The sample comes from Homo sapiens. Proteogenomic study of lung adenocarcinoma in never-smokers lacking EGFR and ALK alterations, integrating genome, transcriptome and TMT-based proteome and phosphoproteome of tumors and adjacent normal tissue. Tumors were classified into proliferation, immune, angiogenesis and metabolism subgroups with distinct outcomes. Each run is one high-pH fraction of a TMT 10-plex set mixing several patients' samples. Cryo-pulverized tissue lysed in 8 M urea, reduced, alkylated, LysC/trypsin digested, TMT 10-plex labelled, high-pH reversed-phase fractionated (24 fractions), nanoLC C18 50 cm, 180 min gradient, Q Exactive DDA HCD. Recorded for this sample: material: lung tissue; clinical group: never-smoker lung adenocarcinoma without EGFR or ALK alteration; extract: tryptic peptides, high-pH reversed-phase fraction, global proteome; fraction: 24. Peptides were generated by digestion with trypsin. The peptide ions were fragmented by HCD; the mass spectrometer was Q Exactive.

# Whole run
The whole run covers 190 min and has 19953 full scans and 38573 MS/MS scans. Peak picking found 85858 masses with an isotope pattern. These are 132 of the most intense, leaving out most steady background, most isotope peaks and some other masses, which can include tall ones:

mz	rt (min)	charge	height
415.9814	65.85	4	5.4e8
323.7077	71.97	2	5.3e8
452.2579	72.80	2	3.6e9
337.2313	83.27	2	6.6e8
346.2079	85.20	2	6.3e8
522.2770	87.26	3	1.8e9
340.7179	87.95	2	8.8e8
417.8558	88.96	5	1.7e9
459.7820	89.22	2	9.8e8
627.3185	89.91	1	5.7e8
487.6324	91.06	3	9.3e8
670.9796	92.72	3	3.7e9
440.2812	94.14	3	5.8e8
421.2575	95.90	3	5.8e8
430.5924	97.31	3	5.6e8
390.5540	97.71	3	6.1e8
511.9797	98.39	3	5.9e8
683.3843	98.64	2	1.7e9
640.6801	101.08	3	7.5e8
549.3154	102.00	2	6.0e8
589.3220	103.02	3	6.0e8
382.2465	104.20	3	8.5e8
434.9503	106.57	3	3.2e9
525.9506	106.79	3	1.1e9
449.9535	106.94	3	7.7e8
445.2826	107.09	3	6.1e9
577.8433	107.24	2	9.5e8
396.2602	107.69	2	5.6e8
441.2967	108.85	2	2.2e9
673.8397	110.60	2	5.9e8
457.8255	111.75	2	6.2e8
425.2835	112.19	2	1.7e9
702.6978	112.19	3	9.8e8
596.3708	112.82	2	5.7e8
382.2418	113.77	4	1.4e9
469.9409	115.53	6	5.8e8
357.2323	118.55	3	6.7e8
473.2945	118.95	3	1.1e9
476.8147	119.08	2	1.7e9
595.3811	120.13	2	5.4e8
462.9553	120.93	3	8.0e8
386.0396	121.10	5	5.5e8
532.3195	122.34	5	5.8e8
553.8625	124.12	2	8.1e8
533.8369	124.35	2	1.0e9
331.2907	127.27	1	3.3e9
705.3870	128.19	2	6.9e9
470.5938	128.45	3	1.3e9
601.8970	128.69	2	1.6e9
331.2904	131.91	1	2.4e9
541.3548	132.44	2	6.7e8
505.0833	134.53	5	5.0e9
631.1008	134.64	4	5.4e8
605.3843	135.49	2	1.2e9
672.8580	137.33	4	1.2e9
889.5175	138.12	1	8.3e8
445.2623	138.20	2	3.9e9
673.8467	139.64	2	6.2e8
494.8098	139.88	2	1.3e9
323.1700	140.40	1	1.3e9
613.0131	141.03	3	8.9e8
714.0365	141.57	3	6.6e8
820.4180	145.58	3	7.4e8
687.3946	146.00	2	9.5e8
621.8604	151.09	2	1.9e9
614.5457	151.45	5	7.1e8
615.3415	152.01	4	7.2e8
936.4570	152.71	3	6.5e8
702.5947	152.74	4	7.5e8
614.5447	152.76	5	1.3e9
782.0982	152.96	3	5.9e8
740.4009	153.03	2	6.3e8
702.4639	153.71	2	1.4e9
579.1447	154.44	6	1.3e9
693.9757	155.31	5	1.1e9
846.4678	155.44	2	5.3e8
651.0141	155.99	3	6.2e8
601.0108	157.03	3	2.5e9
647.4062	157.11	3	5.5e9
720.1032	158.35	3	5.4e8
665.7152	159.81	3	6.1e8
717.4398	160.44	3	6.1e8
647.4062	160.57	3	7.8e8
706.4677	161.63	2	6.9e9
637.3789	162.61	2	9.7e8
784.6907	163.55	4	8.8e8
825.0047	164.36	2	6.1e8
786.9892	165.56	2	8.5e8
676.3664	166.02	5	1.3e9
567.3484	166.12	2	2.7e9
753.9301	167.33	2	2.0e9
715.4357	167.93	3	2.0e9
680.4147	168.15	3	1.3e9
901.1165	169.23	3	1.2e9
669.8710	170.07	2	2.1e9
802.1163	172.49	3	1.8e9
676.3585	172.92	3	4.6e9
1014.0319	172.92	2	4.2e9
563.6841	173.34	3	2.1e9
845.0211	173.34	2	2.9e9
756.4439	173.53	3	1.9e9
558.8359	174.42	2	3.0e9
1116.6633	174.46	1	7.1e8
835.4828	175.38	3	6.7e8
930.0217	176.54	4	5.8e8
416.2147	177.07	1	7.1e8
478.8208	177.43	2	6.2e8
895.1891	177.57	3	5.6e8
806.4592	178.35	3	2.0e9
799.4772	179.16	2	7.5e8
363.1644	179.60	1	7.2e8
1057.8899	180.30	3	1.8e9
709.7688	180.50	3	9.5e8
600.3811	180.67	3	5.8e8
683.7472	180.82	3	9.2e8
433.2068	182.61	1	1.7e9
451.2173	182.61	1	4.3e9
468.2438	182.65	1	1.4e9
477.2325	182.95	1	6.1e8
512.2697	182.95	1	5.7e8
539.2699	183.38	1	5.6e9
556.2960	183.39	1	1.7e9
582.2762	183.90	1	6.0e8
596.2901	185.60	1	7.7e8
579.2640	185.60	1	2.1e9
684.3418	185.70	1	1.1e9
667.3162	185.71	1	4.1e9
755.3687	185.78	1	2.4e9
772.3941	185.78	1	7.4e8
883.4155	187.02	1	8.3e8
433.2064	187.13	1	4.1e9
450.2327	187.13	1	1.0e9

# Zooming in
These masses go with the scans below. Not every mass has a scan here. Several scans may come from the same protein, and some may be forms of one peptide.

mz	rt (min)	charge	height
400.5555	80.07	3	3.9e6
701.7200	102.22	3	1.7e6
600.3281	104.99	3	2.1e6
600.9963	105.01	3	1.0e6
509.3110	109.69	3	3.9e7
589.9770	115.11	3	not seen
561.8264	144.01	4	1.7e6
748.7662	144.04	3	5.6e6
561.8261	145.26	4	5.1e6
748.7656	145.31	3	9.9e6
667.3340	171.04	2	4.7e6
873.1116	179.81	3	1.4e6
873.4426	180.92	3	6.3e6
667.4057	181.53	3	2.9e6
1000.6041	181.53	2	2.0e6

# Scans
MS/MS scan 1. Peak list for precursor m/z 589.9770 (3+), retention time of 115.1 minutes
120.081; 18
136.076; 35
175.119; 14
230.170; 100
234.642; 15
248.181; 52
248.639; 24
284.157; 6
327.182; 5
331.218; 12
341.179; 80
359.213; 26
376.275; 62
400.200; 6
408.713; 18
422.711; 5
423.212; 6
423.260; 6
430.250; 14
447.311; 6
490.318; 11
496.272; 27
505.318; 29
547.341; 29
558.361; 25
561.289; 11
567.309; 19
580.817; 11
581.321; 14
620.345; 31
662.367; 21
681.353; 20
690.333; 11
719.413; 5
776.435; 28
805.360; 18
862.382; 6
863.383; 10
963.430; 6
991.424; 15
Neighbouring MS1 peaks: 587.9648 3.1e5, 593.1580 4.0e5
Shortlist: not identified

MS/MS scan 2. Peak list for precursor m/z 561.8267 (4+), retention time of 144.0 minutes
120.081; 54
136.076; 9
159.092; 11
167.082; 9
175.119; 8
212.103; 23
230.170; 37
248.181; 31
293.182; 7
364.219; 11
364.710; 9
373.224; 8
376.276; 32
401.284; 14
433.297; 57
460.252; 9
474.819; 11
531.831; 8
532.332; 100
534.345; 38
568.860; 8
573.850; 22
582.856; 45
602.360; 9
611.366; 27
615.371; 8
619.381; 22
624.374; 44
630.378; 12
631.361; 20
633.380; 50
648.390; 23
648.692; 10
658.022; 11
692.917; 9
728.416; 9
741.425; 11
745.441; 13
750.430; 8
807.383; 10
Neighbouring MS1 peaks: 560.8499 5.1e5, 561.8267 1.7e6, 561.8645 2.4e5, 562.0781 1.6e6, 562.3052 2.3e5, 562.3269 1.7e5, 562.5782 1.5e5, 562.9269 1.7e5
Shortlist:
1) [TMT6plex]-K[TMT6plex]LTFDTTFSPNTGK[TMT6plex]	almost certain, 99%
From: Non-selective voltage-gated ion channel VDAC2 (VDAC2, P45880)
Fragment assignments:
120.081; 54 <imm F>
136.076; 9 <unknown>
159.092; 11 <unknown>
167.082; 9 <unknown>
175.119; 8 <unknown>
212.103; 23 <internal-PN>
230.170; 37 <intact tag>
248.181; 31 <unknown>
293.182; 7 <unknown>
364.219; 11 <y5-H2O²⁺>
364.710; 9 <y5-NH3²⁺>
373.224; 8 <y5²⁺>
376.276; 32 <y1>
401.284; 14 <b3²⁺>
433.297; 57 <y2>
460.252; 9 <unknown>
474.819; 11 <b4²⁺>
531.831; 8 <unknown>
532.332; 100 <b5²⁺>
534.345; 38 <y3>
568.860; 8 <unknown>
573.850; 22 <b6-H2O²⁺>
582.856; 45 <b6²⁺>
602.360; 9 <unknown>
611.366; 27 <unknown>
615.371; 8 <unknown>
619.381; 22 <unknown>
624.374; 44 <b7-H2O²⁺>
630.378; 12 <y4-H2O>
631.361; 20 <y4-NH3>
633.380; 50 <b7²⁺>
648.390; 23 <y4>
648.692; 10 <unknown>
658.022; 11 <unknown>
692.917; 9 <unknown>
728.416; 9 <y5-NH3>
741.425; 11 <b9-H2O²⁺>
745.441; 13 <y5>
750.430; 8 <b9²⁺>
807.383; 10 <unknown>

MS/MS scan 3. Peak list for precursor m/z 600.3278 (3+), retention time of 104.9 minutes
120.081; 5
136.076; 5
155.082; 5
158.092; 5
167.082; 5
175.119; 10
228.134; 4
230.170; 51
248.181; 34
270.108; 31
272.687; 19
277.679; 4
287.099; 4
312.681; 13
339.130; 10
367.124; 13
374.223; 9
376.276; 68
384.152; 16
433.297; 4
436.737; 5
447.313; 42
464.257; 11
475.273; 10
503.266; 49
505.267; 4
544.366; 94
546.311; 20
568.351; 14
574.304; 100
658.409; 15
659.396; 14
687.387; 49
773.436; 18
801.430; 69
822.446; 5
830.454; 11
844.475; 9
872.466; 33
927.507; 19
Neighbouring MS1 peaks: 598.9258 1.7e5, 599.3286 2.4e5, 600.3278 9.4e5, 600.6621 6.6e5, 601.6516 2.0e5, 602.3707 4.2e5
Shortlist:
1) [TMT6plex]-GSEAINAPGDNPAK[TMT6plex]	almost certain, 99%
From: Complement C1r subcomponent-like protein (C1RL, Q9NZP8)
Fragment assignments:
120.081; 5 <unknown>
136.076; 5 <unknown>
155.082; 5 <internal-PG>
158.092; 5 <unknown>
167.082; 5 <unknown>
175.119; 10 <unknown>
228.134; 4 <internal-IN>
230.170; 51 <intact tag>
248.181; 34 <unknown>
270.108; 31 <internal-PGD>
272.687; 19 <y3²⁺>
277.679; 4 <unknown>
287.099; 4 <internal-GDN>
312.681; 13 <unknown>
339.130; 10 <unknown>
367.124; 13 <unknown>
374.223; 9 <b2>
376.276; 68 <y1>
384.152; 16 <internal-PGDN>
433.297; 4 <unknown>
436.737; 5 <unknown>
447.313; 42 <y2>
464.257; 11 <y7²⁺>
475.273; 10 <a3>
503.266; 49 <b3>
505.267; 4 <unknown>
544.366; 94 <y3>
546.311; 20 <a4>
568.351; 14 <unknown>
574.304; 100 <b4>
658.409; 15 <y4>
659.396; 14 <a5>
687.387; 49 <b5>
773.436; 18 <y5>
801.430; 69 <b6>
822.446; 5 <unknown>
830.454; 11 <y6>
844.475; 9 <a7>
872.466; 33 <b7>
927.507; 19 <y7>

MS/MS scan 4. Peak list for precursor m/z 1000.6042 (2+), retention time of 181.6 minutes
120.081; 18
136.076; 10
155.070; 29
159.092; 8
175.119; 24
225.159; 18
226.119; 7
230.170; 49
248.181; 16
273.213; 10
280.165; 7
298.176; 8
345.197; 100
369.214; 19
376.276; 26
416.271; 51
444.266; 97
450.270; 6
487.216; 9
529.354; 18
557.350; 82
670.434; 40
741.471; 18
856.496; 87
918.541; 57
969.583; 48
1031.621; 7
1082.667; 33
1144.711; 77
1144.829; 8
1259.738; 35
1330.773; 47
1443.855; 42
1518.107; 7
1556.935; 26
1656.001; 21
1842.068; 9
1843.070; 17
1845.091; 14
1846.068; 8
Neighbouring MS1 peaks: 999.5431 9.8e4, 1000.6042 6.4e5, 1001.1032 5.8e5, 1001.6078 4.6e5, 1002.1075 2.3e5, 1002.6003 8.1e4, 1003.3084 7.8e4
Shortlist:
1) [TMT6plex]-DVILADLLPSLAVYLR	almost certain, 99%
From: Dehydrogenase/reductase SDR family member 7B (DHRS7B, Q6IAN0)
Fragment assignments:
120.081; 18 <unknown>
136.076; 10 <imm Y>
155.070; 29 <unknown>
159.092; 8 <unknown>
175.119; 24 <y1>
225.159; 18 <unknown>
226.119; 7 <unknown>
230.170; 49 <intact tag>
248.181; 16 <unknown>
273.213; 10 <unknown>
280.165; 7 <internal-LPS-H2O>
298.176; 8 <internal-LPS>
345.197; 100 <b1>
369.214; 19 <internal-PSLA>
376.276; 26 <unknown>
416.271; 51 <a2>
444.266; 97 <b2>
450.270; 6 <unknown>
487.216; 9 <unknown>
529.354; 18 <a3>
557.350; 82 <b3>
670.434; 40 <b4>
741.471; 18 <b5>
856.496; 87 <b6>
918.541; 57 <y8>
969.583; 48 <b7>
1031.621; 7 <y9>
1082.667; 33 <b8>
1144.711; 77 <y10>
1144.829; 8 <unknown>
1259.738; 35 <y11>
1330.773; 47 <y12>
1443.855; 42 <y13>
1518.107; 7 <unknown>
1556.935; 26 <y14>
1656.001; 21 <y15>
1842.068; 9 <unknown>
1843.070; 17 <unknown>
1845.091; 14 <unknown>
1846.068; 8 <unknown>

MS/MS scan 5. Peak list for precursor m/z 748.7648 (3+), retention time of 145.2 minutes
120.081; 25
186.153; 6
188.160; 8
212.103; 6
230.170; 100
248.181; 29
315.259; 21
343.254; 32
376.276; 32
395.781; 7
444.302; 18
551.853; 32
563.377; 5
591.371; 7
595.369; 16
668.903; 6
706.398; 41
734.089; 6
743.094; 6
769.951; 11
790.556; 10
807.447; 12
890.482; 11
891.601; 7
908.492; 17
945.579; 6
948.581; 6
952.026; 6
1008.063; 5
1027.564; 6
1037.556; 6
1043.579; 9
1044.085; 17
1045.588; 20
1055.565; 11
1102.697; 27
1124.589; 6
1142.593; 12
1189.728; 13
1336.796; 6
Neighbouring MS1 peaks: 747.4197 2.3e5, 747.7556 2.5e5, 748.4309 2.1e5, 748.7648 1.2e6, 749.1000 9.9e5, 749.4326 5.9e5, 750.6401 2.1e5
Shortlist:
1) [TMT6plex]-LTFDTTFSPNTGK[TMT6plex]K[TMT6plex]	almost certain, 99%
From: Non-selective voltage-gated ion channel VDAC2 (VDAC2, P45880)
Fragment assignments:
120.081; 25 <imm F>
186.153; 6 <unknown>
188.160; 8 <unknown>
212.103; 6 <internal-PN>
230.170; 100 <intact tag>
248.181; 29 <unknown>
315.259; 21 <a1>
343.254; 32 <b1>
376.276; 32 <y1>
395.781; 7 <y3²⁺>
444.302; 18 <b2>
551.853; 32 <y6²⁺>
563.377; 5 <a3>
591.371; 7 <b3>
595.369; 16 <y7²⁺>
668.903; 6 <y8²⁺>
706.398; 41 <b4>
734.089; 6 <unknown>
743.094; 6 <prec-NH3³⁺>
769.951; 11 <y10²⁺>
790.556; 10 <y3>
807.447; 12 <b5>
890.482; 11 <b6-H2O>
891.601; 7 <y4>
908.492; 17 <b6>
945.579; 6 <unknown>
948.581; 6 <unknown>
952.026; 6 <unknown>
1008.063; 5 <unknown>
1027.564; 6 <a7>
1037.556; 6 <b7-H2O>
1043.579; 9 <unknown>
1044.085; 17 <unknown>
1045.588; 20 <unknown>
1055.565; 11 <b7>
1102.697; 27 <y6>
1124.589; 6 <b8-H2O>
1142.593; 12 <b8>
1189.728; 13 <y7>
1336.796; 6 <y8>

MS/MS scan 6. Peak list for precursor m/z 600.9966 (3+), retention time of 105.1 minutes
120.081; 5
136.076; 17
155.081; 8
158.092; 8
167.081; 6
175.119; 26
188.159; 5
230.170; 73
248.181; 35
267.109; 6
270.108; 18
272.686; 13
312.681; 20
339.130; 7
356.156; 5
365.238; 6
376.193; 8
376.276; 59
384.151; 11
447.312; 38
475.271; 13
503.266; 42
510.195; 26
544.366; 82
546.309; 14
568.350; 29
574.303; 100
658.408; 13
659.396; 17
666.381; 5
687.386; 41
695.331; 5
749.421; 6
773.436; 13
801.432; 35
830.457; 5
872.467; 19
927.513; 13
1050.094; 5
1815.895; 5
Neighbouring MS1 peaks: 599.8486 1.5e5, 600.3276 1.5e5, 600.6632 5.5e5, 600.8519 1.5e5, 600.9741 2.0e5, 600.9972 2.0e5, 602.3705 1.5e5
Shortlist:
1) [TMT6plex]-GSEAINAPGDNPAK[TMT6plex] selected as M+2	almost certain, 99%
From: Complement C1r subcomponent-like protein (C1RL, Q9NZP8)
Fragment assignments:
120.081; 5 <unknown>
136.076; 17 <unknown>
155.081; 8 <internal-PG>
158.092; 8 <unknown>
167.081; 6 <unknown>
175.119; 26 <unknown>
188.159; 5 <unknown>
230.170; 73 <intact tag>
248.181; 35 <unknown>
267.109; 6 <unknown>
270.108; 18 <internal-PGD>
272.686; 13 <y3²⁺>
312.681; 20 <unknown>
339.130; 7 <unknown>
356.156; 5 <unknown>
365.238; 6 <unknown>
376.193; 8 <unknown>
376.276; 59 <y1>
384.151; 11 <internal-PGDN>
447.312; 38 <y2>
475.271; 13 <a3>
503.266; 42 <b3>
510.195; 26 <unknown>
544.366; 82 <y3>
546.309; 14 <a4>
568.350; 29 <unknown>
574.303; 100 <b4>
658.408; 13 <y4>
659.396; 17 <a5>
666.381; 5 <unknown>
687.386; 41 <b5>
695.331; 5 <unknown>
749.421; 6 <unknown>
773.436; 13 <y5>
801.432; 35 <b6>
830.457; 5 <y6>
872.467; 19 <b7>
927.513; 13 <y7>
1050.094; 5 <unknown>
1815.895; 5 <unknown>

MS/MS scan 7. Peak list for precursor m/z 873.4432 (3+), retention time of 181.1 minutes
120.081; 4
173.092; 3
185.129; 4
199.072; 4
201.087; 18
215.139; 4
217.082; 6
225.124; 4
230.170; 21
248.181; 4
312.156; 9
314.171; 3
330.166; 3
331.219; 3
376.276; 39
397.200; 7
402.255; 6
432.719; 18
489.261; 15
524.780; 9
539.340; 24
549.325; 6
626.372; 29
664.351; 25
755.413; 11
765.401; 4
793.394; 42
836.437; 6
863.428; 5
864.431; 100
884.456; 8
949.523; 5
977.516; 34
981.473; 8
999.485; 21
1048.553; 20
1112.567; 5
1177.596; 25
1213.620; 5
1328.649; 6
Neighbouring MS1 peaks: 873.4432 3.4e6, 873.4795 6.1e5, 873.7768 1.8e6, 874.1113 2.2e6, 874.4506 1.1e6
Shortlist:
1) [TMT6plex]-TAFDEAIAELDTLN[Deamidated]EESYK[TMT6plex]	almost certain, 99%
From: 14-3-3 protein beta/alpha (YWHAB, P31946)
Fragment assignments:
120.081; 4 <imm F>
173.092; 3 <internal-EA-CO>
185.129; 4 <internal-AI>
199.072; 4 <internal-DT-H2O>
201.087; 18 <internal-EA>
215.139; 4 <internal-TL>
217.082; 6 <internal-DT>
225.124; 4 <unknown>
230.170; 21 <intact tag>
248.181; 4 <unknown>
312.156; 9 <internal-LDT-H2O>
314.171; 3 <internal-EAI>
330.166; 3 <internal-LDT>
331.219; 3 <b1>
376.276; 39 <y1>
397.200; 7 <unknown>
402.255; 6 <b2>
432.719; 18 <unknown>
489.261; 15 <unknown>
524.780; 9 <unknown>
539.340; 24 <y2>
549.325; 6 <b3>
626.372; 29 <y3>
664.351; 25 <b4>
755.413; 11 <y4>
765.401; 4 <a5>
793.394; 42 <b5>
836.437; 6 <a6>
863.428; 5 <unknown>
864.431; 100 <b6>
884.456; 8 <y5>
949.523; 5 <a7>
977.516; 34 <b7>
981.473; 8 <y6-H2O>
999.485; 21 <y6>
1048.553; 20 <b8>
1112.567; 5 <y7>
1177.596; 25 <b9>
1213.620; 5 <y8>
1328.649; 6 <y9>

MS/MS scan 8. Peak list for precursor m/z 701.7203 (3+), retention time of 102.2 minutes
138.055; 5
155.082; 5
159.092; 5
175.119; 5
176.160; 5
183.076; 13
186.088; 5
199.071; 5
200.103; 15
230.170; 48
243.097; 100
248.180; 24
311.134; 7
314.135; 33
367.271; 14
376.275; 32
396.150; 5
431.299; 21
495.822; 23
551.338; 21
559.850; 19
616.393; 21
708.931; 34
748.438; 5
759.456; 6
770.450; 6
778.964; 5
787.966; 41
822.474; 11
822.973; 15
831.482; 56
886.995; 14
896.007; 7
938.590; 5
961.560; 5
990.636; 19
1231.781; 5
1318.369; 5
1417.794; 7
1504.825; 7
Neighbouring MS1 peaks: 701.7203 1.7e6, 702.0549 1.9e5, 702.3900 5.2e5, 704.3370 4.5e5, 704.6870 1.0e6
Shortlist:
1) [Acetyl]-AEAQSGTGQLQEQK[TMT6plex]K[TMT6plex]	almost certain, 99%
From: AP-4 complex accessory subunit RUSC1 (RUSC1, Q9BVN2)
Fragment assignments:
138.055; 5 <unknown>
155.082; 5 <unknown>
159.092; 5 <unknown>
175.119; 5 <unknown>
176.160; 5 <unknown>
183.076; 13 <unknown>
186.088; 5 <internal-GQ>
199.071; 5 <unknown>
200.103; 15 <internal-AQ>
230.170; 48 <intact tag>
243.097; 100 <b2>
248.180; 24 <unknown>
311.134; 7 <unknown>
314.135; 33 <b3>
367.271; 14 <y2²⁺>
376.275; 32 <y1>
396.150; 5 <unknown>
431.299; 21 <y3²⁺>
495.822; 23 <y4²⁺>
551.338; 21 <y5-NH3²⁺>
559.850; 19 <y5²⁺>
616.393; 21 <y6²⁺>
708.931; 34 <y8²⁺>
748.438; 5 <unknown>
759.456; 6 <y9²⁺>
770.450; 6 <unknown>
778.964; 5 <y10-H2O²⁺>
787.966; 41 <y10²⁺>
822.474; 11 <y11-H2O²⁺>
822.973; 15 <y11-NH3²⁺>
831.482; 56 <y11²⁺>
886.995; 14 <y12-NH3²⁺>
896.007; 7 <unknown>
938.590; 5 <unknown>
961.560; 5 <unknown>
990.636; 19 <y4>
1231.781; 5 <y6>
1318.369; 5 <unknown>
1417.794; 7 <unknown>
1504.825; 7 <unknown>

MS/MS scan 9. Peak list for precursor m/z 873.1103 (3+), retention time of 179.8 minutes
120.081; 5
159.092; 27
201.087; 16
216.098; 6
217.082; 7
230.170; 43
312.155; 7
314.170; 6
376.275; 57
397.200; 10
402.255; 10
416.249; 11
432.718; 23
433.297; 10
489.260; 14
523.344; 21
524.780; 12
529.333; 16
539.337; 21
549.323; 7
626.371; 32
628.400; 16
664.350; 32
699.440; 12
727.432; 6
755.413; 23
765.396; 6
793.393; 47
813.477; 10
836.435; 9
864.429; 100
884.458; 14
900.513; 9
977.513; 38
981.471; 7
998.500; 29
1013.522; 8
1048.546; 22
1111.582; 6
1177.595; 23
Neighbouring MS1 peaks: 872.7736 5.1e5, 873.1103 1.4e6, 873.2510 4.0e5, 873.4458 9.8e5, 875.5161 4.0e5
Relative to scan 7, the neutral mass is about 1.00 Da lighter. Recurring here: that scan's b7, b8, b9, y1, y2, y3, y4 and y5. Shifted by that mass: that scan's y6 to 998.50, y7 to 1111.58.
Shortlist:
1) [TMT6plex]-TAFDEAIAELDTLNEESYK[TMT6plex]	almost certain, 99%
From: 14-3-3 protein beta/alpha (YWHAB, P31946)
Fragment assignments:
120.081; 5 <imm F>
159.092; 27 <unknown>
201.087; 16 <internal-EA>
216.098; 6 <unknown>
217.082; 7 <internal-DT>
230.170; 43 <intact tag>
312.155; 7 <unknown>
314.170; 6 <internal-EAI>
376.275; 57 <y1>
397.200; 10 <unknown>
402.255; 10 <b2>
416.249; 11 <unknown>
432.718; 23 <unknown>
433.297; 10 <unknown>
489.260; 14 <unknown>
523.344; 21 <unknown>
524.780; 12 <unknown>
529.333; 16 <unknown>
539.337; 21 <y2>
549.323; 7 <b3>
626.371; 32 <y3>
628.400; 16 <unknown>
664.350; 32 <b4>
699.440; 12 <unknown>
727.432; 6 <unknown>
755.413; 23 <y4>
765.396; 6 <a5>
793.393; 47 <b5>
813.477; 10 <unknown>
836.435; 9 <a6>
864.429; 100 <b6>
884.458; 14 <y5>
900.513; 9 <unknown>
977.513; 38 <b7>
981.471; 7 <y6-NH3>
998.500; 29 <y6>
1013.522; 8 <unknown>
1048.546; 22 <b8>
1111.582; 6 <y7>
1177.595; 23 <b9>

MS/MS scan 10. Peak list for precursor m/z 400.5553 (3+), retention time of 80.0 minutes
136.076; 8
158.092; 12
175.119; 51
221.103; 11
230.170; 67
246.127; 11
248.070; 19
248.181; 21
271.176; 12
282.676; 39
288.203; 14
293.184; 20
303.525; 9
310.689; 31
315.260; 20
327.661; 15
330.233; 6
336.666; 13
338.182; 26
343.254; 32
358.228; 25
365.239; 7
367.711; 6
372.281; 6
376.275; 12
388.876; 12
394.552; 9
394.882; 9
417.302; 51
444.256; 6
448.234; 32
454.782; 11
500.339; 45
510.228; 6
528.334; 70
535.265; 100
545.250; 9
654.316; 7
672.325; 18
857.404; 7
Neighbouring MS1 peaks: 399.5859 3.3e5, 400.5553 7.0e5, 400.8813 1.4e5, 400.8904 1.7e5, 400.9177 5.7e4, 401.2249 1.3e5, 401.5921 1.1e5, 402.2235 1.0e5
Shortlist:
1) [TMT6plex]-LGQHSC[Carbamidomethyl]LR	almost certain, 99%
From: Zinc finger protein 330 (ZNF330, Q9Y3S2)
Fragment assignments:
136.076; 8 <unknown>
158.092; 12 <y1-NH3>
175.119; 51 <y1>
221.103; 11 <unknown>
230.170; 67 <intact tag>
246.127; 11 <unknown>
248.070; 19 <internal-SC[Carbamidomethyl]>
248.181; 21 <unknown>
271.176; 12 <y2-NH3>
282.676; 39 <unknown>
288.203; 14 <y2>
293.184; 20 <unknown>
303.525; 9 <unknown>
310.689; 31 <unknown>
315.260; 20 <a1>
327.661; 15 <y5-H2O²⁺>
330.233; 6 <unknown>
336.666; 13 <y5²⁺>
338.182; 26 <unknown>
343.254; 32 <b1>
358.228; 25 <unknown>
365.239; 7 <unknown>
367.711; 6 <b5-H2O²⁺>
372.281; 6 <a2>
376.275; 12 <unknown>
388.876; 12 <unknown>
394.552; 9 <prec-H2O³⁺>
394.882; 9 <prec-NH3³⁺>
417.302; 51 <unknown>
444.256; 6 <unknown>
448.234; 32 <y3>
454.782; 11 <unknown>
500.339; 45 <a3>
510.228; 6 <unknown>
528.334; 70 <b3>
535.265; 100 <y4>
545.250; 9 <unknown>
654.316; 7 <y5-H2O>
672.325; 18 <y5>
857.404; 7 <y7>

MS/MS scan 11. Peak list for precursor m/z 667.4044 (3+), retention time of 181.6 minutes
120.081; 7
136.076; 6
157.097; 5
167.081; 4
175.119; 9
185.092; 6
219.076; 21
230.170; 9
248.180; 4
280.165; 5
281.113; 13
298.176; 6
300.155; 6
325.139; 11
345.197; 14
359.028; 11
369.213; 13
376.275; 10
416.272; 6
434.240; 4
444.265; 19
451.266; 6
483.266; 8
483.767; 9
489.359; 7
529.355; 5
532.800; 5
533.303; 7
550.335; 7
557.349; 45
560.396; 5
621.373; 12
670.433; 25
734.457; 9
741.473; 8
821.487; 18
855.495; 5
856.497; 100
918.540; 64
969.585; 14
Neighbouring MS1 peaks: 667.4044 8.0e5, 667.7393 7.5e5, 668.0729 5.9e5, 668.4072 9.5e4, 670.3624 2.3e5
The same neutral mass as scan 4, at another charge and at about the same time. The peaks in common include that scan's b2, b3, b4, b5, b6, b7, y1 and y8.
Shortlist:
1) [TMT6plex]-DVILADLLPSLAVYLR	almost certain, 99%
From: Dehydrogenase/reductase SDR family member 7B (DHRS7B, Q6IAN0)
Fragment assignments:
120.081; 7 <unknown>
136.076; 6 <imm Y>
157.097; 5 <internal-PS-CO>
167.081; 4 <internal-PS-H2O>
175.119; 9 <y1>
185.092; 6 <internal-PS>
219.076; 21 <unknown>
230.170; 9 <intact tag>
248.180; 4 <unknown>
280.165; 5 <internal-LPS-H2O>
281.113; 13 <unknown>
298.176; 6 <internal-LPS>
300.155; 6 <internal-LAD>
325.139; 11 <unknown>
345.197; 14 <b1>
359.028; 11 <unknown>
369.213; 13 <internal-PSLA>
376.275; 10 <unknown>
416.272; 6 <a2>
434.240; 4 <y3-NH3>
444.265; 19 <b2>
451.266; 6 <y3>
483.266; 8 <unknown>
483.767; 9 <unknown>
489.359; 7 <unknown>
529.355; 5 <a3>
532.800; 5 <unknown>
533.303; 7 <y4-NH3>
550.335; 7 <y4>
557.349; 45 <b3>
560.396; 5 <unknown>
621.373; 12 <y5>
670.433; 25 <b4>
734.457; 9 <y6>
741.473; 8 <b5>
821.487; 18 <y7>
855.495; 5 <unknown>
856.497; 100 <b6>
918.540; 64 <y8>
969.585; 14 <b7>

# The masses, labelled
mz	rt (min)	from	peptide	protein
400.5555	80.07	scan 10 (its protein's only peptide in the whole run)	[TMT6plex]-LGQHSC[Carbamidomethyl]LR	ZNF330 (rests on one peptide)
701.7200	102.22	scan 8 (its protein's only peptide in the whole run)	[Acetyl]-AEAQSGTGQLQEQK[TMT6plex]K[TMT6plex]	RUSC1 (rests on one peptide)
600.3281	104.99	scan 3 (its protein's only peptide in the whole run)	[TMT6plex]-GSEAINAPGDNPAK[TMT6plex]	C1RL (rests on one peptide)
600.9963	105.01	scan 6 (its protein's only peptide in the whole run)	[TMT6plex]-GSEAINAPGDNPAK[TMT6plex] selected as M+2	C1RL (rests on one peptide)
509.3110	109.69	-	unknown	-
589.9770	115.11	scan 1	unknown	-
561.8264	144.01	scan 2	[TMT6plex]-K[TMT6plex]LTFDTTFSPNTGK[TMT6plex]	VDAC2
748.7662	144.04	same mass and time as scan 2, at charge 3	[TMT6plex]-K[TMT6plex]LTFDTTFSPNTGK[TMT6plex]	VDAC2
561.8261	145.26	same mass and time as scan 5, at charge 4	[TMT6plex]-LTFDTTFSPNTGK[TMT6plex]K[TMT6plex]	VDAC2
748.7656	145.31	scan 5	[TMT6plex]-LTFDTTFSPNTGK[TMT6plex]K[TMT6plex]	VDAC2
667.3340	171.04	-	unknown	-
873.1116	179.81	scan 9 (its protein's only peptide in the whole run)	[TMT6plex]-TAFDEAIAELDTLNEESYK[TMT6plex]	YWHAB (rests on one peptide)
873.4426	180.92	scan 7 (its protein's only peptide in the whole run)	[TMT6plex]-TAFDEAIAELDTLN[Deamidated]EESYK[TMT6plex]	YWHAB (rests on one peptide)
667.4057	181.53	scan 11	[TMT6plex]-DVILADLLPSLAVYLR	DHRS7B
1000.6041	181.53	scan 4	[TMT6plex]-DVILADLLPSLAVYLR	DHRS7B

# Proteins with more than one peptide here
- Scans 2 and 5: 2 peptides of Non-selective voltage-gated ion channel VDAC2 (VDAC2, P45880). These scans cover residues 107-121 of its 294 residues.